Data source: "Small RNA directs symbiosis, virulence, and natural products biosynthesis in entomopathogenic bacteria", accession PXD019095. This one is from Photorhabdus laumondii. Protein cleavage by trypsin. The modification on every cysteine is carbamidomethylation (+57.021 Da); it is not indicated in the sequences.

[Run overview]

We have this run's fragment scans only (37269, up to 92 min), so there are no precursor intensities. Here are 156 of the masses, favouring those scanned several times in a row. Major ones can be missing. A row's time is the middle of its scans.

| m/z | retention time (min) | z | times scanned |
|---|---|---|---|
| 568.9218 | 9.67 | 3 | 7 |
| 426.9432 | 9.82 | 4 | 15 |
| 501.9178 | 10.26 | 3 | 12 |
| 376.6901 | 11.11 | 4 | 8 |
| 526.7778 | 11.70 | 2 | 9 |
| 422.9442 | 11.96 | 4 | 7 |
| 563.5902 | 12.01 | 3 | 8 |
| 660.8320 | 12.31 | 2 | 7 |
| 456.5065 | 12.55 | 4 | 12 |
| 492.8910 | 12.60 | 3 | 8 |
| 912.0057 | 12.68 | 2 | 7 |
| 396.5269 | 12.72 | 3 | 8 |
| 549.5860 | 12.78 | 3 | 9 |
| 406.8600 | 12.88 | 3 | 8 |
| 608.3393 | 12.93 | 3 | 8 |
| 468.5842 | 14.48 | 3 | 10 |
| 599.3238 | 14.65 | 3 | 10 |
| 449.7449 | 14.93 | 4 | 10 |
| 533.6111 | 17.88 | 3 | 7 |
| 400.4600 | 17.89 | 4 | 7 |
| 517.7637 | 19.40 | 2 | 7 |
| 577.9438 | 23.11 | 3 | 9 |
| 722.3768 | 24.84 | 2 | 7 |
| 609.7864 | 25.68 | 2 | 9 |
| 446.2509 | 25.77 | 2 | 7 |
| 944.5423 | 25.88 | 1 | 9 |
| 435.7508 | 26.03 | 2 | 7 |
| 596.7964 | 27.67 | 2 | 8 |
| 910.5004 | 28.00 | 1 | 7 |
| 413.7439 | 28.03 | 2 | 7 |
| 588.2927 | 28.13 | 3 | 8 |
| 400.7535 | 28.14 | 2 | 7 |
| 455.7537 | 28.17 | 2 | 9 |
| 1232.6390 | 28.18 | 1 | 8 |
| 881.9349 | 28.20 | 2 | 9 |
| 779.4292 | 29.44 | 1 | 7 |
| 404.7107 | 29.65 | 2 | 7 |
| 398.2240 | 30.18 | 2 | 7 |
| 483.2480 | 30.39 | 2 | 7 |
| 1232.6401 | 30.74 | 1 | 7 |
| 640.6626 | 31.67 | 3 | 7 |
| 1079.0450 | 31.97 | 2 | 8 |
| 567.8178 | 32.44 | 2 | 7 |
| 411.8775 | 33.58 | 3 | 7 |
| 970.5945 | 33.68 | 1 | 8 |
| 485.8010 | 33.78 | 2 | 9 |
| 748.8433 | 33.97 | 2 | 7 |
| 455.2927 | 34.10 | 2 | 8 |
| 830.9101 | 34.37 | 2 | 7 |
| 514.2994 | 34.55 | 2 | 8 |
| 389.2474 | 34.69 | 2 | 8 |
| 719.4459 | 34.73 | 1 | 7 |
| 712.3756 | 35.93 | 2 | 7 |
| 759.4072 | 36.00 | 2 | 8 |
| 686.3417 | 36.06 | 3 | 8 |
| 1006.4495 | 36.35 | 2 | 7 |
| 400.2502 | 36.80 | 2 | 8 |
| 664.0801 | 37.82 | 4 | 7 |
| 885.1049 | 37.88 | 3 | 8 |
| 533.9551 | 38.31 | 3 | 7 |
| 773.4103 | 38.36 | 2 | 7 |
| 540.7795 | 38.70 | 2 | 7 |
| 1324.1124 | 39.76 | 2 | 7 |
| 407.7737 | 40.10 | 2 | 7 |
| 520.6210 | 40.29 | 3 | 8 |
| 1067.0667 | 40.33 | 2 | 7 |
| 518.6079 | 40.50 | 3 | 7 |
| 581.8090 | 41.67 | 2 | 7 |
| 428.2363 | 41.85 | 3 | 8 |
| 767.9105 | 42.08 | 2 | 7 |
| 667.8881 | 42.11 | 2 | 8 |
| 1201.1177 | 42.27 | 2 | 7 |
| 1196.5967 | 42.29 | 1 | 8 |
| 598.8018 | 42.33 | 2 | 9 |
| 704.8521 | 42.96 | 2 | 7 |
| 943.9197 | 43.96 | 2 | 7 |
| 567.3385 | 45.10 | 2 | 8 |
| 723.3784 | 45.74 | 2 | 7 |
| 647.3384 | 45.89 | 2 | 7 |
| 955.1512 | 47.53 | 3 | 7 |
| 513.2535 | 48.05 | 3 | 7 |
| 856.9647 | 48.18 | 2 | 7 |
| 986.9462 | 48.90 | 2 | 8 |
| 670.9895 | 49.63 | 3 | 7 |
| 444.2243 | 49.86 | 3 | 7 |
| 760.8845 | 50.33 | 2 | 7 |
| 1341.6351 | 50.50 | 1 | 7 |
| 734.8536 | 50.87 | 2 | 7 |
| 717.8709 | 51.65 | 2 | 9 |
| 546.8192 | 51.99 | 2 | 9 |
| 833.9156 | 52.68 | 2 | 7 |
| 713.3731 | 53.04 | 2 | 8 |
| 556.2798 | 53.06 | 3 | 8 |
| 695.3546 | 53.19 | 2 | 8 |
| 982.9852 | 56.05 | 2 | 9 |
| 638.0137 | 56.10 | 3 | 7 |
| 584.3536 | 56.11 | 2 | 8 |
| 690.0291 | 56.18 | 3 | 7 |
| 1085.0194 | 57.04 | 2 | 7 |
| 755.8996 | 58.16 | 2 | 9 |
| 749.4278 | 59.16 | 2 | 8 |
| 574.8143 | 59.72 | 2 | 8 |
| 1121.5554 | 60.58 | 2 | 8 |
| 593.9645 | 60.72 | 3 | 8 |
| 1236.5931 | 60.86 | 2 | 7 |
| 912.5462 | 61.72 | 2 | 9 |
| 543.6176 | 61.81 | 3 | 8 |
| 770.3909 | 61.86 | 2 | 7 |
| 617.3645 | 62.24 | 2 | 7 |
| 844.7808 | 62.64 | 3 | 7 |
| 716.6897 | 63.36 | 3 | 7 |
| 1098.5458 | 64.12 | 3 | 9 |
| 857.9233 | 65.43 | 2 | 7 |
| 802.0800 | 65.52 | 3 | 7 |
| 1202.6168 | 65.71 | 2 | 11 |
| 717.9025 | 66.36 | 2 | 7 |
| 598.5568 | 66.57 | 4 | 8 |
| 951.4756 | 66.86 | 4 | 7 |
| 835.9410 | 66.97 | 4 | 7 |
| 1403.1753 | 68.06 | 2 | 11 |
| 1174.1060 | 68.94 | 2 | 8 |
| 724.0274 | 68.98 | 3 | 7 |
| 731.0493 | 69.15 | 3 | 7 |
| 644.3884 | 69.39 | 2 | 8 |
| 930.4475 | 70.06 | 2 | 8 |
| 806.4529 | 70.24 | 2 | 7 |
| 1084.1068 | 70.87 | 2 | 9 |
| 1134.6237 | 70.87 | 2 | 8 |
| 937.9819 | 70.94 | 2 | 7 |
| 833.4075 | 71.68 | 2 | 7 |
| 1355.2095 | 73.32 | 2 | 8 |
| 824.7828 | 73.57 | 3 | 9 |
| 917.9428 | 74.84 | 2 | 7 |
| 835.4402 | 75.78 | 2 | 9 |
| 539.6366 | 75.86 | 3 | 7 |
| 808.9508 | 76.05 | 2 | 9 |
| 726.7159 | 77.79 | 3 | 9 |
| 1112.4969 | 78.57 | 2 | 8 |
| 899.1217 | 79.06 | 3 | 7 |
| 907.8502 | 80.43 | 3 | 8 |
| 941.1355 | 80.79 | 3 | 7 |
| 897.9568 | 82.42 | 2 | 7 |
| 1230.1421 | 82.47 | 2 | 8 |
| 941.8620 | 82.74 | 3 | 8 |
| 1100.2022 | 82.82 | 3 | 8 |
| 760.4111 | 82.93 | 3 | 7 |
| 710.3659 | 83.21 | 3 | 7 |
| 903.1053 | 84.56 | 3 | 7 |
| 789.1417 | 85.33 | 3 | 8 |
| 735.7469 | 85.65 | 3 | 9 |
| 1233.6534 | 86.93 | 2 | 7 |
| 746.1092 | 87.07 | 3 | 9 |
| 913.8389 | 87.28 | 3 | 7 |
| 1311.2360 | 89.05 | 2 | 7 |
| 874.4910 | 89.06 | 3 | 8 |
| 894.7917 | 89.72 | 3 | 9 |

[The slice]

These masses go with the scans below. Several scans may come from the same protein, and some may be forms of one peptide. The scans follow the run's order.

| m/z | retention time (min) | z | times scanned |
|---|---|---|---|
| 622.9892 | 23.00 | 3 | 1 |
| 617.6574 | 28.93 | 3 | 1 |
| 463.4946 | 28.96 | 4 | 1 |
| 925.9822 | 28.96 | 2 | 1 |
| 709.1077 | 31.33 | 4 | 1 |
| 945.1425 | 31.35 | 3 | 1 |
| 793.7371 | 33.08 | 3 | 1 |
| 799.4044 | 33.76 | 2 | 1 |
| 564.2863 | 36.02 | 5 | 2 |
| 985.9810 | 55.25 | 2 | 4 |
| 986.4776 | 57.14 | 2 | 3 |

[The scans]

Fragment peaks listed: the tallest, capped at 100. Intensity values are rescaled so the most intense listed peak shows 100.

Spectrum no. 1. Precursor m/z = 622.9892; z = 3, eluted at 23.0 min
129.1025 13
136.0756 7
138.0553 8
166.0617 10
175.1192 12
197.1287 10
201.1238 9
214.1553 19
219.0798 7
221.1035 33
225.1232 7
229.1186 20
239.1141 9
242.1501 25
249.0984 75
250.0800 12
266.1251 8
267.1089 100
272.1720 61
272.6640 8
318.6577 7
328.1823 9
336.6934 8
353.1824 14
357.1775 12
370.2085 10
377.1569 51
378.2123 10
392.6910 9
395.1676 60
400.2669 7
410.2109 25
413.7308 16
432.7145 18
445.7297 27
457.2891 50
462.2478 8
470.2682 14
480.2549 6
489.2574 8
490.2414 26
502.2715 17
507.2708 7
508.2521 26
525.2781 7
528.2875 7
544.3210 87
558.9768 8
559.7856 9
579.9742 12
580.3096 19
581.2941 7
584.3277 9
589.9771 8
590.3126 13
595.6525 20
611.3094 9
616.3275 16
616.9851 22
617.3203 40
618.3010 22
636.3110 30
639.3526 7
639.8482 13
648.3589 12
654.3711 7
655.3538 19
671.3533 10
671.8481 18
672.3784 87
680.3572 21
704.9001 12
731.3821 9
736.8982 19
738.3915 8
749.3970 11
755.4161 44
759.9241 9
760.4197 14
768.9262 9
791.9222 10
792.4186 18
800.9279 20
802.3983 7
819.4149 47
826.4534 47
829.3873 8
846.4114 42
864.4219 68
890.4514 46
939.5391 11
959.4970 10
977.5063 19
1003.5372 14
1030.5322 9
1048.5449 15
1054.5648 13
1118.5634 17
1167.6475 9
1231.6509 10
Fragment matches: [(175.1192, "y1 +R"), (272.1720, "y2 +P"), (400.2669, "y3 +K"), (457.2891, "y4 +G"), (544.3210, "y5 +S"), (272.6640, "y5++"), (672.3784, "y6 +Q"), (336.6934, "y6++"), (819.4149, "y7 +M[Oxidation]"), (410.2109, "y7++"), (890.4514, "y8 +A"), (445.7297, "y8++"), (1003.5372, "y9 +I"), (502.2715, "y9++"), (1118.5634, "y10 +D"), (559.7856, "y10++"), (1231.6509, "y11 +L"), (616.3275, "y11++"), (680.3572, "y12++ +Q"), (736.8982, "y13++ +I"), (800.9279, "y14++ +Q"), (579.9742, "y15+++ +H"), (267.1089, "b2 +EH"), (395.1676, "b3 +Q"), (508.2521, "b4 +I"), (636.3110, "b5 +Q"), (318.6577, "b5++"), (749.3970, "b6 +L"), (864.4219, "b7 +D"), (432.7145, "b7++"), (977.5063, "b8 +I"), (489.2574, "b8++"), (1048.5449, "b9 +A"), (654.3711, "y6-H2O"), (655.3538, "y6-NH3"), (328.1823, "y6-NH3++"), (755.4161, "y7-CH4SO"), (378.2123, "y7-CH4SO++"), (826.4534, "y8-CH4SO"), (413.7308, "y8-CH4SO++"), (939.5391, "y9-CH4SO"), (470.2682, "y9-CH4SO++"), (1054.5648, "y10-CH4SO"), (1167.6475, "y11-CH4SO"), (584.3277, "y11-CH4SO++"), (648.3589, "y12-CH4SO++"), (671.3533, "y12-H2O++"), (671.8481, "y12-NH3++"), (704.9001, "y13-CH4SO++"), (768.9262, "y14-CH4SO++"), (791.9222, "y14-H2O++"), (792.4186, "y14-NH3++"), (249.0984, "b2-H2O"), (377.1569, "b3-H2O"), (490.2414, "b4-H2O"), (618.3010, "b5-H2O"), (731.3821, "b6-H2O"), (846.4114, "b7-H2O"), (959.4970, "b8-H2O"), (480.2549, "b8-H2O++"), (1030.5322, "b9-H2O"), (239.1141, "a2"), (616.9851, "prec-H2O+++"), (201.1238, "internal LD-CO"), (214.1553, "internal QI-CO"), (219.0798, "internal AM[Oxidation]"), (229.1186, "internal LD"), (242.1501, "internal QI"), (266.1251, "internal HQ"), (357.1775, "internal QLD"), (370.2085, "internal QIQ"), (507.2708, "internal HQIQ"), (580.3096, "y15+++ isotope"), (617.3203, "prec-H2O+++ isotope")]
Peptide call: EHQIQLDIAM[Oxidation]QSGKPR
P(correct): 0.99
From: Elongation factor Ts (tsf, Q7N8P6)

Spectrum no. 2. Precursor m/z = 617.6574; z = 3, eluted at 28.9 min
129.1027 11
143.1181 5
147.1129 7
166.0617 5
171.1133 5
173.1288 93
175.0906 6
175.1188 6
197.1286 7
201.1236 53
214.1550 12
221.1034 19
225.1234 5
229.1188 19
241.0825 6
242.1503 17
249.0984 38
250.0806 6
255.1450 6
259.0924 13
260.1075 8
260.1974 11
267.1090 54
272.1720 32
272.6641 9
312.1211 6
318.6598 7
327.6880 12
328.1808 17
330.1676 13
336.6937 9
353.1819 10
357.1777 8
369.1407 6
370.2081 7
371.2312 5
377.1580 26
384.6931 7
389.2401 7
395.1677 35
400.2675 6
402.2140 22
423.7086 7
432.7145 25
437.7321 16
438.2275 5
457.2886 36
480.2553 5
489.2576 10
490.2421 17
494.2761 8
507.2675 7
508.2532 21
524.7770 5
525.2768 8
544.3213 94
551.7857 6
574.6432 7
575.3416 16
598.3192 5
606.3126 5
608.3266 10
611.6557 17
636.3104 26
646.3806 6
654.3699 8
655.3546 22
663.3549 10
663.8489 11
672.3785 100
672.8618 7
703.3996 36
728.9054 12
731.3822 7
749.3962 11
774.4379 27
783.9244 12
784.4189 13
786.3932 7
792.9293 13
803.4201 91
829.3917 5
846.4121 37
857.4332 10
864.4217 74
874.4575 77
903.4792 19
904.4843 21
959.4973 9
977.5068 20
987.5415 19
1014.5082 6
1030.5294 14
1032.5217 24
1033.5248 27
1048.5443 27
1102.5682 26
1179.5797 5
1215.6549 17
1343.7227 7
Relative to scan 1, the neutral mass is about 16.00 Da lighter. Recurring here: scan 1's y1, y2, y3, y4, y5, y5++, y6 and y6++. Moved by the same mass, divided by the ion's charge: that scan's y7 to 803.4201, y7++ to 402.2140, y8 to 874.4575, y8++ to 437.7321, y9 to 987.5415.
Fragment matches: [(175.1188, "y1 +R"), (272.1720, "y2 +P"), (400.2675, "y3 +K"), (457.2886, "y4 +G"), (544.3213, "y5 +S"), (272.6641, "y5++"), (672.3785, "y6 +Q"), (336.6937, "y6++"), (803.4201, "y7 +M"), (402.2140, "y7++"), (874.4575, "y8 +A"), (437.7321, "y8++"), (987.5415, "y9 +I"), (494.2761, "y9++"), (1102.5682, "y10 +D"), (551.7857, "y10++"), (1215.6549, "y11 +L"), (608.3266, "y11++"), (1343.7227, "y12 +Q"), (728.9054, "y13++ +I"), (792.9293, "y14++ +Q"), (574.6432, "y15+++ +H"), (267.1090, "b2 +EH"), (395.1677, "b3 +Q"), (508.2532, "b4 +I"), (636.3104, "b5 +Q"), (318.6598, "b5++"), (749.3962, "b6 +L"), (864.4217, "b7 +D"), (432.7145, "b7++"), (977.5068, "b8 +I"), (489.2576, "b8++"), (1048.5443, "b9 +A"), (524.7770, "b9++"), (1179.5797, "b10 +M"), (255.1450, "y2-NH3"), (654.3699, "y6-H2O"), (655.3546, "y6-NH3"), (327.6880, "y6-H2O++"), (328.1808, "y6-NH3++"), (786.3932, "y7-NH3"), (857.4332, "y8-NH3"), (663.3549, "y12-H2O++"), (663.8489, "y12-NH3++"), (783.9244, "y14-H2O++"), (784.4189, "y14-NH3++"), (249.0984, "b2-H2O"), (377.1580, "b3-H2O"), (490.2421, "b4-H2O"), (731.3822, "b6-H2O"), (846.4121, "b7-H2O"), (423.7086, "b7-H2O++"), (959.4973, "b8-H2O"), (480.2553, "b8-H2O++"), (1030.5294, "b9-H2O"), (611.6557, "prec-H2O+++"), (214.1550, "internal QI-CO"), (229.1188, "internal LD"), (242.1503, "internal QI"), (260.1075, "internal MQ"), (357.1777, "internal QLD"), (370.2081, "internal QIQ"), (507.2675, "internal HQIQ"), (438.2275, "y8++ isotope")]
Peptide call: EHQIQLDIAMQSGKPR
P(correct): 0.99
From: Elongation factor Ts (tsf, Q7N8P6)
Probable second peptide in the scan: SLEEAGASVEIK, charge 2, m/z 616.82; its peaks: y1 147.1129, b2 201.1236, y2 260.1974, b3 330.1676, y3 389.2401, y5 575.3416, y6 646.3806, y7 703.3996, y8 774.4379, y9 903.4792, y10 1032.5217

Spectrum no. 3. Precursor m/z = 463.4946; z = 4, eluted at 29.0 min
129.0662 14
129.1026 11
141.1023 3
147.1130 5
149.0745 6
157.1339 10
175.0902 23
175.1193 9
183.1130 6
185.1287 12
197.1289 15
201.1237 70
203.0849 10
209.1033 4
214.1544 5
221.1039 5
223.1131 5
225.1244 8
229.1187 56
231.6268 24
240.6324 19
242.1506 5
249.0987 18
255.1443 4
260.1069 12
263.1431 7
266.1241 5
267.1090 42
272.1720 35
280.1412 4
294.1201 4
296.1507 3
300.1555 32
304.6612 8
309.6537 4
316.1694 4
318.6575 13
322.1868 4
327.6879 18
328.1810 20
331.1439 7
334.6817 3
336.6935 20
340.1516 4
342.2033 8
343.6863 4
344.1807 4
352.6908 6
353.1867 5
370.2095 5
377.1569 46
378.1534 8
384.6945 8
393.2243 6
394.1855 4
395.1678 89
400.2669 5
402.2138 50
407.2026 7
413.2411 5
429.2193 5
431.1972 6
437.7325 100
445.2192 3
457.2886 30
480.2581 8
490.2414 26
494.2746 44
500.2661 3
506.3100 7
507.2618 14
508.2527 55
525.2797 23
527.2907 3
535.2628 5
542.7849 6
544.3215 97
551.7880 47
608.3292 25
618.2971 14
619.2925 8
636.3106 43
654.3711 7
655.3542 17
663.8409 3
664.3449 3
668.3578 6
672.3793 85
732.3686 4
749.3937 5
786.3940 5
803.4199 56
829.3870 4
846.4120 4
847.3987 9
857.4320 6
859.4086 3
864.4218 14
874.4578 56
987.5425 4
Same neutral mass as scan 2, in a different charge state and at about the same time. Shared peaks include scan 2's y7, y7++, y8, y8++, y9, y9++, y10++ and y11++.
Fragment matches: [(175.1193, "y1 +R"), (272.1720, "y2 +P"), (400.2669, "y3 +K"), (457.2886, "y4 +G"), (544.3215, "y5 +S"), (672.3793, "y6 +Q"), (336.6935, "y6++"), (803.4199, "y7 +M"), (402.2138, "y7++"), (874.4578, "y8 +A"), (437.7325, "y8++"), (987.5425, "y9 +I"), (494.2746, "y9++"), (551.7880, "y10++ +D"), (608.3292, "y11++ +L"), (267.1090, "b2 +EH"), (395.1678, "b3 +Q"), (508.2527, "b4 +I"), (636.3106, "b5 +Q"), (318.6575, "b5++"), (749.3937, "b6 +L"), (864.4218, "b7 +D"), (255.1443, "y2-NH3"), (527.2907, "y5-NH3"), (654.3711, "y6-H2O"), (655.3542, "y6-NH3"), (327.6879, "y6-H2O++"), (328.1810, "y6-NH3++"), (786.3940, "y7-NH3"), (857.4320, "y8-NH3"), (429.2193, "y8-NH3++"), (542.7849, "y10-H2O++"), (663.8409, "y12-NH3++"), (249.0987, "b2-H2O"), (377.1569, "b3-H2O"), (490.2414, "b4-H2O"), (618.2971, "b5-H2O"), (309.6537, "b5-H2O++"), (732.3686, "b6-NH3"), (846.4120, "b7-H2O"), (847.3987, "b7-NH3"), (480.2581, "a4"), (157.1339, "internal IA-CO"), (175.0902, "internal AM-CO"), (185.1287, "internal IA"), (201.1237, "internal LD-CO"), (203.0849, "internal AM"), (214.1544, "internal QI-CO"), (229.1187, "internal LD"), (242.1506, "internal QI"), (260.1069, "internal MQ"), (266.1241, "internal HQ"), (300.1555, "internal DIA"), (316.1694, "internal IAM"), (331.1439, "internal AMQ"), (342.2033, "internal LDI"), (370.2095, "internal QIQ"), (413.2411, "internal LDIA"), (431.1972, "internal DIAM"), (507.2618, "internal HQIQ"), (378.1534, "b3-H2O isotope"), (619.2925, "b5-H2O isotope"), (664.3449, "y12-NH3++ isotope")]
Peptide call: EHQIQLDIAMQSGKPR
P(correct): 0.99
From: Elongation factor Ts (tsf, Q7N8P6)

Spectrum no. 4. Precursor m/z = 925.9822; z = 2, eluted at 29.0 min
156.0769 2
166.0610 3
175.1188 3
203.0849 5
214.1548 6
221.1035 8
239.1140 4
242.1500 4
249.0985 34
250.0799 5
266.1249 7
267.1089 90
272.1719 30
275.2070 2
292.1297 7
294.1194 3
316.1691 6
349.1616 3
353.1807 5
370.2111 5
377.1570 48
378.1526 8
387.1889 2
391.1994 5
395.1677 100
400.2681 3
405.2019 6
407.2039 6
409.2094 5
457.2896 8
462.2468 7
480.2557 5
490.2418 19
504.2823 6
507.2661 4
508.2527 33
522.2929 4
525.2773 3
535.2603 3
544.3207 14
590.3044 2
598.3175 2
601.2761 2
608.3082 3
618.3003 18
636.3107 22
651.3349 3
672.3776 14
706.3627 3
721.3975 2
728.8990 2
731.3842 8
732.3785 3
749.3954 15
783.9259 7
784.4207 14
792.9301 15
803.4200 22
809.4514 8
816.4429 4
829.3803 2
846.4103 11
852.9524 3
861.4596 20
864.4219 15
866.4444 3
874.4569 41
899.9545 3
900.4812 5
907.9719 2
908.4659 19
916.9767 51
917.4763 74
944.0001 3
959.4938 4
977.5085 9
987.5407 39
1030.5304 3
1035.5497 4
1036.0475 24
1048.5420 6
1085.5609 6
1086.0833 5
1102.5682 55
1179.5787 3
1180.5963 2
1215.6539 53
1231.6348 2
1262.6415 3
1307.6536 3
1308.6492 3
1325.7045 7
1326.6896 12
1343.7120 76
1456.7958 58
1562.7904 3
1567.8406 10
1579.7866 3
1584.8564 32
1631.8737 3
Same neutral mass as scan 2, in a different charge state and at about the same time. The peaks in common include scan 2's y7, y8, y9, y10, y11, y12, y13++ and y14++.
Fragment matches: [(175.1188, "y1 +R"), (272.1719, "y2 +P"), (400.2681, "y3 +K"), (457.2896, "y4 +G"), (544.3207, "y5 +S"), (672.3776, "y6 +Q"), (803.4200, "y7 +M"), (874.4569, "y8 +A"), (987.5407, "y9 +I"), (1102.5682, "y10 +D"), (1215.6539, "y11 +L"), (1343.7120, "y12 +Q"), (1456.7958, "y13 +I"), (728.8990, "y13++"), (1584.8564, "y14 +Q"), (792.9301, "y14++"), (861.4596, "y15++ +H"), (267.1089, "b2 +EH"), (395.1677, "b3 +Q"), (508.2527, "b4 +I"), (636.3107, "b5 +Q"), (749.3954, "b6 +L"), (864.4219, "b7 +D"), (977.5085, "b8 +I"), (1048.5420, "b9 +A"), (1179.5787, "b10 +M"), (1307.6536, "b11 +Q"), (1579.7866, "b14 +SGK"), (1325.7045, "y12-H2O"), (1326.6896, "y12-NH3"), (1567.8406, "y14-NH3"), (783.9259, "y14-H2O++"), (784.4207, "y14-NH3++"), (852.9524, "y15-NH3++"), (249.0985, "b2-H2O"), (377.1570, "b3-H2O"), (490.2418, "b4-H2O"), (618.3003, "b5-H2O"), (731.3842, "b6-H2O"), (846.4103, "b7-H2O"), (959.4938, "b8-H2O"), (480.2557, "b8-H2O++"), (1030.5304, "b9-H2O"), (239.1140, "a2"), (608.3082, "a5"), (721.3975, "a6"), (916.9767, "prec-H2O++"), (917.4763, "prec-NH3++"), (203.0849, "internal AM"), (214.1548, "internal QI-CO"), (242.1500, "internal QI"), (266.1249, "internal HQ"), (316.1691, "internal IAM"), (370.2111, "internal QIQ"), (507.2661, "internal HQIQ"), (732.3785, "b6-H2O isotope"), (1180.5963, "b10 isotope"), (1308.6492, "b11 isotope")]
Peptide call: EHQIQLDIAMQSGKPR
P(correct): 0.99
From: Elongation factor Ts (tsf, Q7N8P6)

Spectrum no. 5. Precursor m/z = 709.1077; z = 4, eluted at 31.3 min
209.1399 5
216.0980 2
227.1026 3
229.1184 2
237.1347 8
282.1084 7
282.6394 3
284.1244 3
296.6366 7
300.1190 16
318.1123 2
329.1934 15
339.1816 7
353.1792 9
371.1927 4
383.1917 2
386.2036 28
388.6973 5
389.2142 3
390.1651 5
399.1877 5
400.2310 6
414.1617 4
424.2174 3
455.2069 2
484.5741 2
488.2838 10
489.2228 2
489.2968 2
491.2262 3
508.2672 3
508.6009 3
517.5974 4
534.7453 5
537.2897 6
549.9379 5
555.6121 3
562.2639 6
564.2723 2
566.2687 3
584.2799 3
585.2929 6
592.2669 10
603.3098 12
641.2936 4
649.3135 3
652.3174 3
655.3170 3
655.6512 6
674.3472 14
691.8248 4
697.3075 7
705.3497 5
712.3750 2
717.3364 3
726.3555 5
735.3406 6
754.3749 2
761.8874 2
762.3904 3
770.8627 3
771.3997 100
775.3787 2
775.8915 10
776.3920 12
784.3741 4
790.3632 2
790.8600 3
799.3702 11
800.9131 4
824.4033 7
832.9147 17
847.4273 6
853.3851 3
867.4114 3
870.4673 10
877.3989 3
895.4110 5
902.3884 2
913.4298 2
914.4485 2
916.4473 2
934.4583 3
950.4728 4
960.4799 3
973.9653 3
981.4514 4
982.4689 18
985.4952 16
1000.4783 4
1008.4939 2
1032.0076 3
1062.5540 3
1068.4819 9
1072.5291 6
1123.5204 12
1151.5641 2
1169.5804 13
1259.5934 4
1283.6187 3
Fragment matches: [(389.2142, "y3 +VDR"), (488.2838, "y4 +V"), (603.3098, "y5 +D"), (674.3472, "y6 +A"), (771.3997, "y7 +P"), (386.2036, "y7++"), (870.4673, "y8 +V"), (985.4952, "y9 +D"), (1072.5291, "y10 +S"), (1169.5804, "y11 +P"), (585.2929, "y11++"), (1283.6187, "y12 +N"), (950.4728, "y17++"), (237.1347, "b2 +HV"), (455.2069, "b4 +AM[Oxidation]"), (592.2669, "b5 +H"), (296.6366, "b5++"), (705.3497, "b6 +I"), (353.1792, "b6++"), (776.3920, "b7 +A"), (388.6973, "b7++"), (847.4273, "b8 +A"), (424.2174, "b8++"), (934.4583, "b9 +S"), (1062.5540, "b10 +K"), (726.3555, "b13++ +PEY"), (484.5741, "b13+++"), (775.8915, "b14++ +V"), (517.5974, "b14+++"), (832.9147, "b15++ +N"), (555.6121, "b15+++"), (982.4689, "b18++ +PSD"), (655.3170, "b18+++"), (1032.0076, "b19++ +V"), (754.3749, "y7-NH3"), (1151.5641, "y11-H2O"), (916.4473, "b9-H2O"), (824.4033, "b15-NH3++"), (973.9653, "b18-NH3++"), (209.1399, "a2"), (564.2723, "a5"), (227.1026, "internal PE"), (282.1084, "internal PSD-H2O"), (284.1244, "internal PAD"), (300.1190, "internal PSD"), (383.1917, "internal DVPA"), (390.1651, "internal PEY"), (399.1877, "internal PSDV"), (414.1617, "internal NPSD"), (655.6512, "b18+++ isotope")]
Peptide call: HVAM[Oxidation]HIAASKPEYVNPSDVPADVVDR
P(correct): 0.99
From: Elongation factor Ts (tsf, Q7N8P6)

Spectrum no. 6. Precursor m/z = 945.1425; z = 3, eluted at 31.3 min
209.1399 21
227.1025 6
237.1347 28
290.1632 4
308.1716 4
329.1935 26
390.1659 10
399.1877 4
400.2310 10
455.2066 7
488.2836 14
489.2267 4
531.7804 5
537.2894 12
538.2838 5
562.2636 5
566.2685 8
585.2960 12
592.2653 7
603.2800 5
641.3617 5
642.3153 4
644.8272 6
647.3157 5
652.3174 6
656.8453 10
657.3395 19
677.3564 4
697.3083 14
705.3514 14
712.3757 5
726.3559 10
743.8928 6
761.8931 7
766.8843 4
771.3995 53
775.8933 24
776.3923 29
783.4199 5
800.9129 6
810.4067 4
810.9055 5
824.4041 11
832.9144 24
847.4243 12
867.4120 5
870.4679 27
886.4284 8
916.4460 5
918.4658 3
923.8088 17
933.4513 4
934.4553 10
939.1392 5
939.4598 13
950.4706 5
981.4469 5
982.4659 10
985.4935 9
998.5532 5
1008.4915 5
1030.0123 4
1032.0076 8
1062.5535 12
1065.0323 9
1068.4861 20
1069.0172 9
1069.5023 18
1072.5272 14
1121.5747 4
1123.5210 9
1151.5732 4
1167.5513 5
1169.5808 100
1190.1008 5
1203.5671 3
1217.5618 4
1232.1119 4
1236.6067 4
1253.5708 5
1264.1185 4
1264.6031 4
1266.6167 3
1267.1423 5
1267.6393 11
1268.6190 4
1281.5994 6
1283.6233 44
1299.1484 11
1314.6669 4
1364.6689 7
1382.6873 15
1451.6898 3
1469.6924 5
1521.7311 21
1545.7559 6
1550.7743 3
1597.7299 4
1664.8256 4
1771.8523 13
The same neutral mass as scan 5, at another charge and at about the same time. Recurring here: that scan's y7, y8, y9, y10, y11, y11++, y12 and y17++.
Fragment matches: [(488.2836, "y4"), (771.3995, "y7 +PAD"), (870.4679, "y8 +V"), (985.4935, "y9 +D"), (1072.5272, "y10 +S"), (1169.5808, "y11 +P"), (585.2960, "y11++"), (1283.6233, "y12 +N"), (642.3153, "y12++"), (1382.6873, "y13 +V"), (1545.7559, "y14 +Y"), (1771.8523, "y16 +PE"), (886.4284, "y16++"), (950.4706, "y17++ +K"), (1065.0323, "y20++ +AAS"), (1121.5747, "y21++ +I"), (1190.1008, "y22++ +H"), (1299.1484, "y24++ +AM[Oxidation]"), (237.1347, "b2 +HV"), (308.1716, "b3 +A"), (455.2066, "b4 +M[Oxidation]"), (592.2653, "b5 +H"), (705.3514, "b6 +I"), (776.3923, "b7 +A"), (847.4243, "b8 +A"), (934.4553, "b9 +S"), (1062.5535, "b10 +K"), (531.7804, "b10++"), (644.8272, "b12++ +PE"), (726.3559, "b13++ +Y"), (1550.7743, "b14 +V"), (775.8933, "b14++"), (1664.8256, "b15 +N"), (832.9144, "b15++"), (982.4659, "b18++ +PSD"), (1032.0076, "b19++ +V"), (1151.5732, "y11-H2O"), (1364.6689, "y13-H2O"), (1267.1423, "y24-CH4SO++"), (290.1632, "b3-H2O"), (641.3617, "b6-CH4SO"), (783.4199, "b8-CH4SO"), (916.4460, "b9-H2O"), (998.5532, "b10-CH4SO"), (766.8843, "b14-H2O++"), (824.4041, "b15-NH3++"), (1264.1185, "b24-NH3++"), (209.1399, "a2"), (677.3564, "a6"), (923.8088, "prec-CH4SO+++"), (939.1392, "prec-H2O+++"), (939.4598, "prec-NH3+++"), (227.1025, "internal PE"), (390.1659, "internal PEY"), (399.1877, "internal PSDV"), (489.2267, "internal PEYV"), (603.2800, "internal PEYVN"), (1264.6031, "b24-NH3++ isotope"), (1267.6393, "y24-CH4SO++ isotope")]
Peptide call: HVAM[Oxidation]HIAASKPEYVNPSDVPADVVDR
P(correct): 0.90
From: Elongation factor Ts (tsf, Q7N8P6)

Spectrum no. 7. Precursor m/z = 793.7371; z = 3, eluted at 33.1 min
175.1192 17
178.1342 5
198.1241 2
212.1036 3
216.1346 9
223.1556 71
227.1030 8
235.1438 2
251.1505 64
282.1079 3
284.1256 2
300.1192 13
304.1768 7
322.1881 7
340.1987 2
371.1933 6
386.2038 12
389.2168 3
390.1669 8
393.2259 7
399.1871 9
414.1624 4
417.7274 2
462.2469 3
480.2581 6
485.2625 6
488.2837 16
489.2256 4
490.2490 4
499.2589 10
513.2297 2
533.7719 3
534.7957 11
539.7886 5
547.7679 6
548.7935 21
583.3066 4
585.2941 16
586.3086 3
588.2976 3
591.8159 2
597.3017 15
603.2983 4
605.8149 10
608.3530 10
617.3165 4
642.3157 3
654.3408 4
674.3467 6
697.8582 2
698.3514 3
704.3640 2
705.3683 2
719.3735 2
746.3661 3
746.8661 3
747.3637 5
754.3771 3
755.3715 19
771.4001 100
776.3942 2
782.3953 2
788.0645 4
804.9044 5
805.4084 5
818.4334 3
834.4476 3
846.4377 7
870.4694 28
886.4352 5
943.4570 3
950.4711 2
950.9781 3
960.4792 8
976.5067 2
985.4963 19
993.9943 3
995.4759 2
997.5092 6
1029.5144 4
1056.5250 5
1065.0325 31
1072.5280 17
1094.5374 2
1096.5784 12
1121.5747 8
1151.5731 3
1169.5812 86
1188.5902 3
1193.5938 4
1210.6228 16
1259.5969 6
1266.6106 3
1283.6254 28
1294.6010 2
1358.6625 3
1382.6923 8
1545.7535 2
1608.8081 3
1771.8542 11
Against scan 5, this peptide measures about 454.21 Da lighter. Recurring here: that scan's y7++, y8, y9, y10, y11, y11++, y12 and y17++. Shifted by that mass, divided by the ion's charge: scan 5's b7 to 322.1881 (b3 here), b8 to 393.2259 (b4 here), b9 to 480.2581 (b5 here), b10 to 608.3530 (b6 here), b13++ to 499.2589 (b9++ here).
Fragment matches: [(175.1192, "y1 +R"), (389.2168, "y3 +VD"), (488.2837, "y4 +V"), (674.3467, "y6 +AD"), (771.4001, "y7 +P"), (386.2038, "y7++"), (870.4694, "y8 +V"), (985.4963, "y9 +D"), (1072.5280, "y10 +S"), (1169.5812, "y11 +P"), (585.2941, "y11++"), (1283.6254, "y12 +N"), (642.3157, "y12++"), (1382.6923, "y13 +V"), (1545.7535, "y14 +Y"), (1771.8542, "y16 +PE"), (886.4352, "y16++"), (950.4711, "y17++ +K"), (993.9943, "y18++ +S"), (1029.5144, "y19++ +A"), (1065.0325, "y20++ +A"), (1121.5747, "y21++ +I"), (251.1505, "b2 +HI"), (322.1881, "b3 +A"), (393.2259, "b4 +A"), (480.2581, "b5 +S"), (608.3530, "b6 +K"), (834.4476, "b8 +PE"), (417.7274, "b8++"), (997.5092, "b9 +Y"), (499.2589, "b9++"), (1096.5784, "b10 +V"), (548.7935, "b10++"), (1210.6228, "b11 +N"), (605.8149, "b11++"), (654.3408, "b12++ +P"), (697.8582, "b13++ +S"), (755.3715, "b14++ +D"), (1608.8081, "b15 +V"), (804.9044, "b15++"), (754.3771, "y7-NH3"), (1151.5731, "y11-H2O"), (1056.5250, "y20-NH3++"), (304.1768, "b3-H2O"), (462.2469, "b5-H2O"), (490.2490, "b9-H2O++"), (539.7886, "b10-H2O++"), (1193.5938, "b11-NH3"), (597.3017, "b11-NH3++"), (746.3661, "b14-H2O++"), (1094.5374, "b21-NH3++"), (223.1556, "a2"), (788.0645, "prec-NH3+++"), (198.1241, "internal SK-H2O"), (212.1036, "internal NP"), (216.1346, "internal SK"), (227.1030, "internal PE"), (282.1079, "internal PSD-H2O"), (284.1256, "internal PAD"), (300.1192, "internal PSD"), (390.1669, "internal PEY"), (399.1871, "internal PSDV"), (414.1624, "internal NPSD"), (698.3514, "b13++ isotope"), (746.8661, "b14-H2O++ isotope"), (747.3637, "b14-H2O++ 2nd isotope"), (805.4084, "b15++ isotope"), (950.9781, "y17++ isotope")]
Peptide call: HIAASKPEYVNPSDVPADVVDR
P(correct): 0.99
From: Elongation factor Ts (tsf, Q7N8P6)

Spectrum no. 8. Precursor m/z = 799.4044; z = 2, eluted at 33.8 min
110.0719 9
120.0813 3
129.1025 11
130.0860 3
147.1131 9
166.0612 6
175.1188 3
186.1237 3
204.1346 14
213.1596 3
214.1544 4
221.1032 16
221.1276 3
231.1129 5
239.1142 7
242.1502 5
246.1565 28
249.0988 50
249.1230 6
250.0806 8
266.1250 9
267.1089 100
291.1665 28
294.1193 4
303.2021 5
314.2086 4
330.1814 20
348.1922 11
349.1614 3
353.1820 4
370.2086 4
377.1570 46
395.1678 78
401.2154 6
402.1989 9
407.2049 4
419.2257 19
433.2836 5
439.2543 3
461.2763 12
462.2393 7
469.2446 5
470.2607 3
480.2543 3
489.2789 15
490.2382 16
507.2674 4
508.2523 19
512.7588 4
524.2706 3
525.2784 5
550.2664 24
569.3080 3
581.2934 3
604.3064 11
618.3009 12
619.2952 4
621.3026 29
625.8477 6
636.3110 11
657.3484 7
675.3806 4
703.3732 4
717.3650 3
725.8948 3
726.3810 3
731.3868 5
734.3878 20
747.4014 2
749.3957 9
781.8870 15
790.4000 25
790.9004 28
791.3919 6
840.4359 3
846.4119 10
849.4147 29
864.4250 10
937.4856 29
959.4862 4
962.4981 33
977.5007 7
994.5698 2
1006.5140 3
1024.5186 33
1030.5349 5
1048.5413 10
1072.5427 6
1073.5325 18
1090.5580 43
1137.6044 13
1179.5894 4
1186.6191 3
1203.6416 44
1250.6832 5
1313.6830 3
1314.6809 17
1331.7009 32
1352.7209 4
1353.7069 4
Relative to scan 3, this peptide measures about 253.16 Da lighter. Shared peaks include scan 3's b2, b3, b4, b5, b6 and b7. Shifted by that mass: scan 3's y3 to 147.1131 (y1 here), y4 to 204.1346 (y2 here), y5 to 291.1665 (y3 here), y6 to 419.2257 (y4 here), y7 to 550.2664 (y5 here).
Fragment matches: [(147.1131, "y1 +K"), (204.1346, "y2 +G"), (291.1665, "y3 +S"), (419.2257, "y4 +Q"), (550.2664, "y5 +M"), (621.3026, "y6 +A"), (734.3878, "y7 +I"), (849.4147, "y8 +D"), (962.4981, "y9 +L"), (1090.5580, "y10 +Q"), (1203.6416, "y11 +I"), (1331.7009, "y12 +Q"), (267.1089, "b2 +EH"), (395.1678, "b3 +Q"), (508.2523, "b4 +I"), (636.3110, "b5 +Q"), (749.3957, "b6 +L"), (864.4250, "b7 +D"), (977.5007, "b8 +I"), (1048.5413, "b9 +A"), (1179.5894, "b10 +M"), (129.1025, "y1-H2O"), (130.0860, "y1-NH3"), (186.1237, "y2-H2O"), (401.2154, "y4-H2O"), (402.1989, "y4-NH3"), (717.3650, "y7-NH3"), (1072.5427, "y10-H2O"), (1073.5325, "y10-NH3"), (1186.6191, "y11-NH3"), (1313.6830, "y12-H2O"), (1314.6809, "y12-NH3"), (657.3484, "y12-H2O++"), (249.0988, "b2-H2O"), (377.1570, "b3-H2O"), (490.2382, "b4-H2O"), (618.3009, "b5-H2O"), (731.3868, "b6-H2O"), (846.4119, "b7-H2O"), (480.2543, "b8-H2O++"), (1030.5349, "b9-H2O"), (581.2934, "b10-H2O++"), (239.1142, "a2"), (790.4000, "prec-H2O++"), (214.1544, "internal QI-CO"), (242.1502, "internal QI"), (266.1250, "internal HQ"), (370.2086, "internal QIQ"), (470.2607, "internal IQLD"), (507.2674, "internal HQIQ"), (110.0719, "immonium H"), (619.2952, "b5-H2O isotope"), (790.9004, "prec-H2O++ isotope"), (791.3919, "prec-H2O++ 2nd isotope")]
Peptide call: EHQIQLDIAMQSGK
P(correct): 0.99
From: Elongation factor Ts (tsf, Q7N8P6)

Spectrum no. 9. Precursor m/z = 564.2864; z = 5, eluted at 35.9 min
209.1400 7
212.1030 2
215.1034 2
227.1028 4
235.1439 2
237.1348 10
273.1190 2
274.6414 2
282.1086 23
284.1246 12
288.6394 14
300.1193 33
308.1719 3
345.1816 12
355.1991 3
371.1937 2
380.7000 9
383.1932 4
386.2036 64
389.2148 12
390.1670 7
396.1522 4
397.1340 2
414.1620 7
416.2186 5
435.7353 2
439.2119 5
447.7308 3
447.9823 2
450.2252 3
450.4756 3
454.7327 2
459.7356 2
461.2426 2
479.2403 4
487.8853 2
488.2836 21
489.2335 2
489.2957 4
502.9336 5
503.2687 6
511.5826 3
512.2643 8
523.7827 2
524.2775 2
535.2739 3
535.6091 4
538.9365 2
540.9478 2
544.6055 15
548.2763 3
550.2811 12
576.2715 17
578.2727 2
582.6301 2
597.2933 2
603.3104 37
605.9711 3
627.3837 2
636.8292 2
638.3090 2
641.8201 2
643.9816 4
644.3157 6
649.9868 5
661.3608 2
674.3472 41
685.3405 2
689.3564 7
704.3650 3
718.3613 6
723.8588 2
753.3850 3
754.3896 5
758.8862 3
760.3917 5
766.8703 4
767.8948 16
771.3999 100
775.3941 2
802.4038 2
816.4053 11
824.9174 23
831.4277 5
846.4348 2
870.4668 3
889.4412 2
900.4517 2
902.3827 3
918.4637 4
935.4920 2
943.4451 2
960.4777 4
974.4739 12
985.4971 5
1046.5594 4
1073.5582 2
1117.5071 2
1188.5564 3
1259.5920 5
Compared with scan 5, the neutral mass is about 16.01 Da lighter. Shared peaks include scan 5's y3, y4, y5, y6, y7, y7++, y8 and y9. Moved by the same mass, divided by the ion's charge: scan 5's b4 to 439.2119, b5 to 576.2715, b5++ to 288.6394, b6 to 689.3564, b6++ to 345.1816.
Fragment matches: [(389.2148, "y3 +VDR"), (488.2836, "y4 +V"), (603.3104, "y5 +D"), (674.3472, "y6 +A"), (771.3999, "y7 +P"), (386.2036, "y7++"), (870.4668, "y8 +V"), (435.7353, "y8++"), (985.4971, "y9 +D"), (237.1348, "b2 +HV"), (308.1719, "b3 +A"), (439.2119, "b4 +M"), (576.2715, "b5 +H"), (288.6394, "b5++"), (689.3564, "b6 +I"), (345.1816, "b6++"), (760.3917, "b7 +A"), (380.7000, "b7++"), (831.4277, "b8 +A"), (416.2186, "b8++"), (918.4637, "b9 +S"), (459.7356, "b9++"), (1046.5594, "b10 +K"), (523.7827, "b10++"), (636.8292, "b12++ +PE"), (718.3613, "b13++ +Y"), (479.2403, "b13+++"), (767.8948, "b14++ +V"), (512.2643, "b14+++"), (824.9174, "b15++ +N"), (550.2811, "b15+++"), (582.6301, "b16+++ +P"), (974.4739, "b18++ +SD"), (649.9868, "b18+++"), (273.1190, "y2-NH3"), (753.3850, "y7-H2O"), (900.4517, "b9-H2O"), (758.8862, "b14-H2O++"), (816.4053, "b15-NH3++"), (209.1400, "a2"), (548.2763, "a5"), (661.3608, "a6"), (212.1030, "internal NP"), (215.1034, "internal DV"), (227.1028, "internal PE"), (282.1086, "internal PSD-H2O"), (284.1246, "internal PAD"), (300.1193, "internal PSD"), (355.1991, "internal KPE"), (383.1932, "internal DVPA"), (390.1670, "internal PEY"), (414.1620, "internal NPSD"), (489.2335, "internal PEYV"), (597.2933, "internal PADVVD"), (489.2957, "y4 isotope"), (524.2775, "b10++ isotope")]
Peptide call: HVAMHIAASKPEYVNPSDVPADVVDR
P(correct): 0.99
From: Elongation factor Ts (tsf, Q7N8P6)

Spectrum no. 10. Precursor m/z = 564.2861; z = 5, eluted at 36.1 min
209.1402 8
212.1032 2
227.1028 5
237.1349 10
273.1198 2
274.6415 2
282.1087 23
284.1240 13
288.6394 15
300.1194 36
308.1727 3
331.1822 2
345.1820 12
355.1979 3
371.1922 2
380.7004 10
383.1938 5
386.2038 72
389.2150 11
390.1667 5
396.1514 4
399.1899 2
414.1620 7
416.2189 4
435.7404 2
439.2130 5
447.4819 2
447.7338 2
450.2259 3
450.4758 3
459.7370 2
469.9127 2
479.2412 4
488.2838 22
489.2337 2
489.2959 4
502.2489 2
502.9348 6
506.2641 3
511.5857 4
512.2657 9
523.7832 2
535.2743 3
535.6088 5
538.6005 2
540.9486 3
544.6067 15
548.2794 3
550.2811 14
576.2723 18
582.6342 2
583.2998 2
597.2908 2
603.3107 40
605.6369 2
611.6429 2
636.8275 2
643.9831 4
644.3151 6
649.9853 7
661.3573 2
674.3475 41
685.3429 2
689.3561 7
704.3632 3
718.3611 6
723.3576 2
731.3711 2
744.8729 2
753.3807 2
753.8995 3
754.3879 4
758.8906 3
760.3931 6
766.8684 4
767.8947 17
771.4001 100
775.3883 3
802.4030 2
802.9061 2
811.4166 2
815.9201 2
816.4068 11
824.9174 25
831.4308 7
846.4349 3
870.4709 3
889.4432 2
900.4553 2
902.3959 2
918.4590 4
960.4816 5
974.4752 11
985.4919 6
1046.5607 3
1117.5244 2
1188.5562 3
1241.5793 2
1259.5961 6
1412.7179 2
Same precursor as scan 9 and at about the same time. Recurring here: scan 9's y4, y5, y6, y7, y7++, y8, y8++ and y9.
Fragment matches: [(389.2150, "y3 +VDR"), (488.2838, "y4 +V"), (603.3107, "y5 +D"), (674.3475, "y6 +A"), (771.4001, "y7 +P"), (386.2038, "y7++"), (870.4709, "y8 +V"), (435.7404, "y8++"), (985.4919, "y9 +D"), (237.1349, "b2 +HV"), (308.1727, "b3 +A"), (439.2130, "b4 +M"), (576.2723, "b5 +H"), (288.6394, "b5++"), (689.3561, "b6 +I"), (345.1820, "b6++"), (760.3931, "b7 +A"), (380.7004, "b7++"), (831.4308, "b8 +A"), (416.2189, "b8++"), (918.4590, "b9 +S"), (459.7370, "b9++"), (1046.5607, "b10 +K"), (523.7832, "b10++"), (636.8275, "b12++ +PE"), (718.3611, "b13++ +Y"), (479.2412, "b13+++"), (767.8947, "b14++ +V"), (512.2657, "b14+++"), (824.9174, "b15++ +N"), (550.2811, "b15+++"), (582.6342, "b16+++ +P"), (611.6429, "b17+++ +S"), (974.4752, "b18++ +D"), (649.9853, "b18+++"), (273.1198, "y2-NH3"), (900.4553, "b9-H2O"), (758.8906, "b14-H2O++"), (815.9201, "b15-H2O++"), (816.4068, "b15-NH3++"), (209.1402, "a2"), (548.2794, "a5"), (661.3573, "a6"), (212.1032, "internal NP"), (227.1028, "internal PE"), (282.1087, "internal PSD-H2O"), (284.1240, "internal PAD"), (300.1194, "internal PSD"), (355.1979, "internal KPE"), (383.1938, "internal DVPA"), (390.1667, "internal PEY"), (399.1899, "internal PSDV"), (414.1620, "internal NPSD"), (489.2337, "internal PEYV"), (597.2908, "internal PADVVD"), (489.2959, "y4 isotope")]
Peptide call: HVAMHIAASKPEYVNPSDVPADVVDR
P(correct): 0.99
From: Elongation factor Ts (tsf, Q7N8P6)

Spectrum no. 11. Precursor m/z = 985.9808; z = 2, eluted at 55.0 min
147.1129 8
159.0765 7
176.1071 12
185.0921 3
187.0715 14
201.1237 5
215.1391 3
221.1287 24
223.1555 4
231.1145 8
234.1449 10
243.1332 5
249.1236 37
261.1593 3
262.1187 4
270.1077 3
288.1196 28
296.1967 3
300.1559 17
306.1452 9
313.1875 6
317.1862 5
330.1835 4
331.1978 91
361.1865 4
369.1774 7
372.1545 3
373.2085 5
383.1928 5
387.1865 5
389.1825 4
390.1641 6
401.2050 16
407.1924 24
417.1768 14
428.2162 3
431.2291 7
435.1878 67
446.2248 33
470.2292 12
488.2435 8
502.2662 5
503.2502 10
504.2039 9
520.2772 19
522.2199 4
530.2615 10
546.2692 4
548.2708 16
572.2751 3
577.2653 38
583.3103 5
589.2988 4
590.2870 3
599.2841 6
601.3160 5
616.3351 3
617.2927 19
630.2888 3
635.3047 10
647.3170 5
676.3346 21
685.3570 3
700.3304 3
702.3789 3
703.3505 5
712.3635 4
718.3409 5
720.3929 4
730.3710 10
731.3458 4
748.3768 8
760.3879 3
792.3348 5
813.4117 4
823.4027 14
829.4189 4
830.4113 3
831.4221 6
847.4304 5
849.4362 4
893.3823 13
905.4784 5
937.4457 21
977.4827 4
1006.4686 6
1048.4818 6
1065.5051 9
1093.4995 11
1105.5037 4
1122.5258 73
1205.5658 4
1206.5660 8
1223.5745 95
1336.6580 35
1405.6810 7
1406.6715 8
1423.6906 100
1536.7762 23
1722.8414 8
Fragment matches: [(147.1129, "y1 +K"), (234.1449, "y2 +S"), (331.1978, "y3 +P"), (446.2248, "y4 +D"), (577.2653, "y5 +M"), (676.3346, "y6 +V"), (823.4027, "y7 +F"), (937.4457, "y8 +N"), (1065.5051, "y9 +Q"), (1122.5258, "y10 +G"), (1223.5745, "y11 +T"), (1336.6580, "y12 +L"), (1423.6906, "y13 +S"), (1536.7762, "y14 +I"), (1722.8414, "y16 +GE"), (249.1236, "b2 +FT"), (306.1452, "b3 +G"), (435.1878, "b4 +E"), (548.2708, "b5 +I"), (635.3047, "b6 +S"), (849.4362, "b8 +LT"), (313.1875, "y3-H2O"), (428.2162, "y4-H2O"), (1048.4818, "y9-NH3"), (1105.5037, "y10-NH3"), (1205.5658, "y11-H2O"), (1405.6810, "y13-H2O"), (1406.6715, "y13-NH3"), (703.3505, "y13-H2O++"), (231.1145, "b2-H2O"), (417.1768, "b4-H2O"), (530.2615, "b5-H2O"), (617.2927, "b6-H2O"), (730.3710, "b7-H2O"), (831.4221, "b8-H2O"), (221.1287, "a2"), (407.1924, "a4"), (520.2772, "a5"), (159.0765, "internal TG"), (185.0921, "internal PS"), (187.0715, "internal GE"), (201.1237, "internal IS"), (215.1391, "internal LT"), (243.1332, "internal EI"), (262.1187, "internal NF"), (270.1077, "internal TGE-H2O"), (288.1196, "internal TGE"), (300.1559, "internal GEI"), (361.1865, "internal NFV"), (387.1865, "internal GEIS"), (401.2050, "internal TGEI")]
Peptide call: FTGEISLTGQNFVMDPSK
P(correct): 0.99
From: Elongation factor Ts (tsf, Q7N8P6)

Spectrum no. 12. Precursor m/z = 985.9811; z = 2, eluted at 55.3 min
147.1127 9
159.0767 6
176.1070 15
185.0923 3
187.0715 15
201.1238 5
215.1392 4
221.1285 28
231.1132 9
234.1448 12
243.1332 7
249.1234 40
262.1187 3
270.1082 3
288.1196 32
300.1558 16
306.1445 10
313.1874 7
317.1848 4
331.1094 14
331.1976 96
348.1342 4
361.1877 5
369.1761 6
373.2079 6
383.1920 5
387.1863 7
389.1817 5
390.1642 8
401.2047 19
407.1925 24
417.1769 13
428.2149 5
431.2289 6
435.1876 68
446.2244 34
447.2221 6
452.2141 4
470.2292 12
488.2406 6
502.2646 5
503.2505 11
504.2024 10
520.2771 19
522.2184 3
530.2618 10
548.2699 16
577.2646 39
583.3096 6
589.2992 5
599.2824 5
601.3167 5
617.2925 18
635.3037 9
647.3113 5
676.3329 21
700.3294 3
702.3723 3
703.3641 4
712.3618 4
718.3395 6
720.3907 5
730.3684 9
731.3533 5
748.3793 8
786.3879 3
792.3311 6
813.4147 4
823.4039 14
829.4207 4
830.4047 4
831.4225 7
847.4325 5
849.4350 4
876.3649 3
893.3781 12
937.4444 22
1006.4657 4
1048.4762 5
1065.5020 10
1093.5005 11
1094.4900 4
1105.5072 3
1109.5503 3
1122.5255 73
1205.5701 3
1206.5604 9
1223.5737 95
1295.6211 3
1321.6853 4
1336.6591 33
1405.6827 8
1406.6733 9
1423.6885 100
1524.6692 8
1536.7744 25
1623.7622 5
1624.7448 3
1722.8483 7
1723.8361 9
The same precursor as scan 11 and at about the same time. Shared peaks include scan 11's y8, y9, y10, y11, y12, y13, y14 and y16.
Fragment matches: [(147.1127, "y1 +K"), (234.1448, "y2 +S"), (331.1976, "y3 +P"), (446.2244, "y4 +D"), (577.2646, "y5 +M"), (676.3329, "y6 +V"), (823.4039, "y7 +F"), (937.4444, "y8 +N"), (1065.5020, "y9 +Q"), (1122.5255, "y10 +G"), (1223.5737, "y11 +T"), (1336.6591, "y12 +L"), (1423.6885, "y13 +S"), (1536.7744, "y14 +I"), (1722.8483, "y16 +GE"), (249.1234, "b2 +FT"), (306.1445, "b3 +G"), (435.1876, "b4 +E"), (548.2699, "b5 +I"), (635.3037, "b6 +S"), (849.4350, "b8 +LT"), (1295.6211, "b12"), (313.1874, "y3-H2O"), (428.2149, "y4-H2O"), (1048.4762, "y9-NH3"), (1105.5072, "y10-NH3"), (1205.5701, "y11-H2O"), (1405.6827, "y13-H2O"), (1406.6733, "y13-NH3"), (231.1132, "b2-H2O"), (417.1769, "b4-H2O"), (530.2618, "b5-H2O"), (617.2925, "b6-H2O"), (831.4225, "b8-H2O"), (221.1285, "a2"), (407.1925, "a4"), (520.2771, "a5"), (159.0767, "internal TG"), (185.0923, "internal PS"), (187.0715, "internal GE"), (201.1238, "internal IS"), (215.1392, "internal LT"), (243.1332, "internal EI"), (262.1187, "internal NF"), (270.1082, "internal TGE-H2O"), (288.1196, "internal TGE"), (300.1558, "internal GEI"), (361.1877, "internal NFV"), (387.1863, "internal GEIS"), (401.2047, "internal TGEI"), (447.2221, "y4 isotope"), (1723.8361, "y16 isotope")]
Peptide call: FTGEISLTGQNFVMDPSK
P(correct): 0.99
From: Elongation factor Ts (tsf, Q7N8P6)

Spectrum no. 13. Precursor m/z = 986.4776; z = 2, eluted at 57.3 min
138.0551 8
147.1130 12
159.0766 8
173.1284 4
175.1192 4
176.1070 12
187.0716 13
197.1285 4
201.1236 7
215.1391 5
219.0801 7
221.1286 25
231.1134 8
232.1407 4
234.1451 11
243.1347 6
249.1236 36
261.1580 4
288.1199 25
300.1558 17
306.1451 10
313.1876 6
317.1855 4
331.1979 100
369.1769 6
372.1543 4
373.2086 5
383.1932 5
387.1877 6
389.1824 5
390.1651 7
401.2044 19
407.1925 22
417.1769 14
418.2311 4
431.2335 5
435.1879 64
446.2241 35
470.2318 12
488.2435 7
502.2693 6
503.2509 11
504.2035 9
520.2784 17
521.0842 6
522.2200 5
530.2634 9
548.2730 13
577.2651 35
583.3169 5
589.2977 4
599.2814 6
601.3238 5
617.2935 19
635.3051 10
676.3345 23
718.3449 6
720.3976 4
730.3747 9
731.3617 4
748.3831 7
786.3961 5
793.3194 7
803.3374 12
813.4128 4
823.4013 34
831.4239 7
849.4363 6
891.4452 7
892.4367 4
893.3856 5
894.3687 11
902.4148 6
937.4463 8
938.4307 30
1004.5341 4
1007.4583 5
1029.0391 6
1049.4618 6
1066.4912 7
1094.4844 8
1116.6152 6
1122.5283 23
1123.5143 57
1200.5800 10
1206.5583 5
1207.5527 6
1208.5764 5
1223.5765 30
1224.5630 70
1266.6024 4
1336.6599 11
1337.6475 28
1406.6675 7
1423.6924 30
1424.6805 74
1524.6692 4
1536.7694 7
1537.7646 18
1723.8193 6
Relative to scan 12, this peptide measures about 0.99 Da heavier. Shared peaks include scan 12's b8, y1, y2, y3, y4, y5, y6 and y7. Shifted by that mass: scan 12's y8 to 938.4307, y9 to 1066.4912, y10 to 1123.5143, y11 to 1224.5630, y12 to 1337.6475.
Fragment matches: [(147.1130, "y1 +K"), (234.1451, "y2 +S"), (331.1979, "y3 +P"), (446.2241, "y4 +D"), (577.2651, "y5 +M"), (676.3345, "y6 +V"), (823.4013, "y7 +F"), (938.4307, "y8 +N[Deamidated]"), (1066.4912, "y9 +Q"), (1123.5143, "y10 +G"), (1224.5630, "y11 +T"), (1337.6475, "y12 +L"), (1424.6805, "y13 +S"), (1537.7646, "y14 +I"), (1723.8193, "y16 +GE"), (249.1236, "b2 +FT"), (306.1451, "b3 +G"), (435.1879, "b4 +E"), (548.2730, "b5 +I"), (635.3051, "b6 +S"), (748.3831, "b7 +L"), (849.4363, "b8 +T"), (313.1876, "y3-H2O"), (1049.4618, "y9-NH3"), (1206.5583, "y11-H2O"), (1406.6675, "y13-H2O"), (231.1134, "b2-H2O"), (417.1769, "b4-H2O"), (530.2634, "b5-H2O"), (617.2935, "b6-H2O"), (730.3747, "b7-H2O"), (831.4239, "b8-H2O"), (221.1286, "a2"), (407.1925, "a4"), (520.2784, "a5"), (720.3976, "a7"), (159.0766, "internal TG"), (173.1284, "internal IS-CO"), (187.0716, "internal GE"), (197.1285, "internal LT-H2O"), (201.1236, "internal IS"), (215.1391, "internal LT"), (243.1347, "internal EI"), (288.1199, "internal TGE"), (300.1558, "internal GEI"), (387.1877, "internal GEIS"), (401.2044, "internal TGEI"), (1207.5527, "y11-H2O isotope"), (1208.5764, "y11-H2O 2nd isotope")]
Peptide call: FTGEISLTGQN[Deamidated]FVMDPSK
P(correct): 0.98
From: Elongation factor Ts (tsf, Q7N8P6)

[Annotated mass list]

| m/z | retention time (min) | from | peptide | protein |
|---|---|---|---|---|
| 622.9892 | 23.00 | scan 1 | EHQIQLDIAM[Oxidation]QSGKPR | tsf |
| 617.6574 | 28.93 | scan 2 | EHQIQLDIAMQSGKPR | tsf |
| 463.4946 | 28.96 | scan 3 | EHQIQLDIAMQSGKPR | tsf |
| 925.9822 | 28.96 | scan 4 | EHQIQLDIAMQSGKPR | tsf |
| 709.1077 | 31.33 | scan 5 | HVAM[Oxidation]HIAASKPEYVNPSDVPADVVDR | tsf |
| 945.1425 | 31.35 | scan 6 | HVAM[Oxidation]HIAASKPEYVNPSDVPADVVDR | tsf |
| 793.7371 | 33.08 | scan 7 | HIAASKPEYVNPSDVPADVVDR | tsf |
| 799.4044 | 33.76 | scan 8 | EHQIQLDIAMQSGK | tsf |
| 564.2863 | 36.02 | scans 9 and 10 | HVAMHIAASKPEYVNPSDVPADVVDR | tsf |
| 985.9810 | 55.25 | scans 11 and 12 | FTGEISLTGQNFVMDPSK | tsf |
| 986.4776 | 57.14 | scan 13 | FTGEISLTGQN[Deamidated]FVMDPSK | tsf |

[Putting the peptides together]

- Scans 1, 2, 3, 4, 5, 6, 7, 8, 9, 10, 11, 12 and 13: 5 peptides of Elongation factor Ts (tsf, Q7N8P6). These scans cover residues 170-211 and 225-242 of its 283 residues.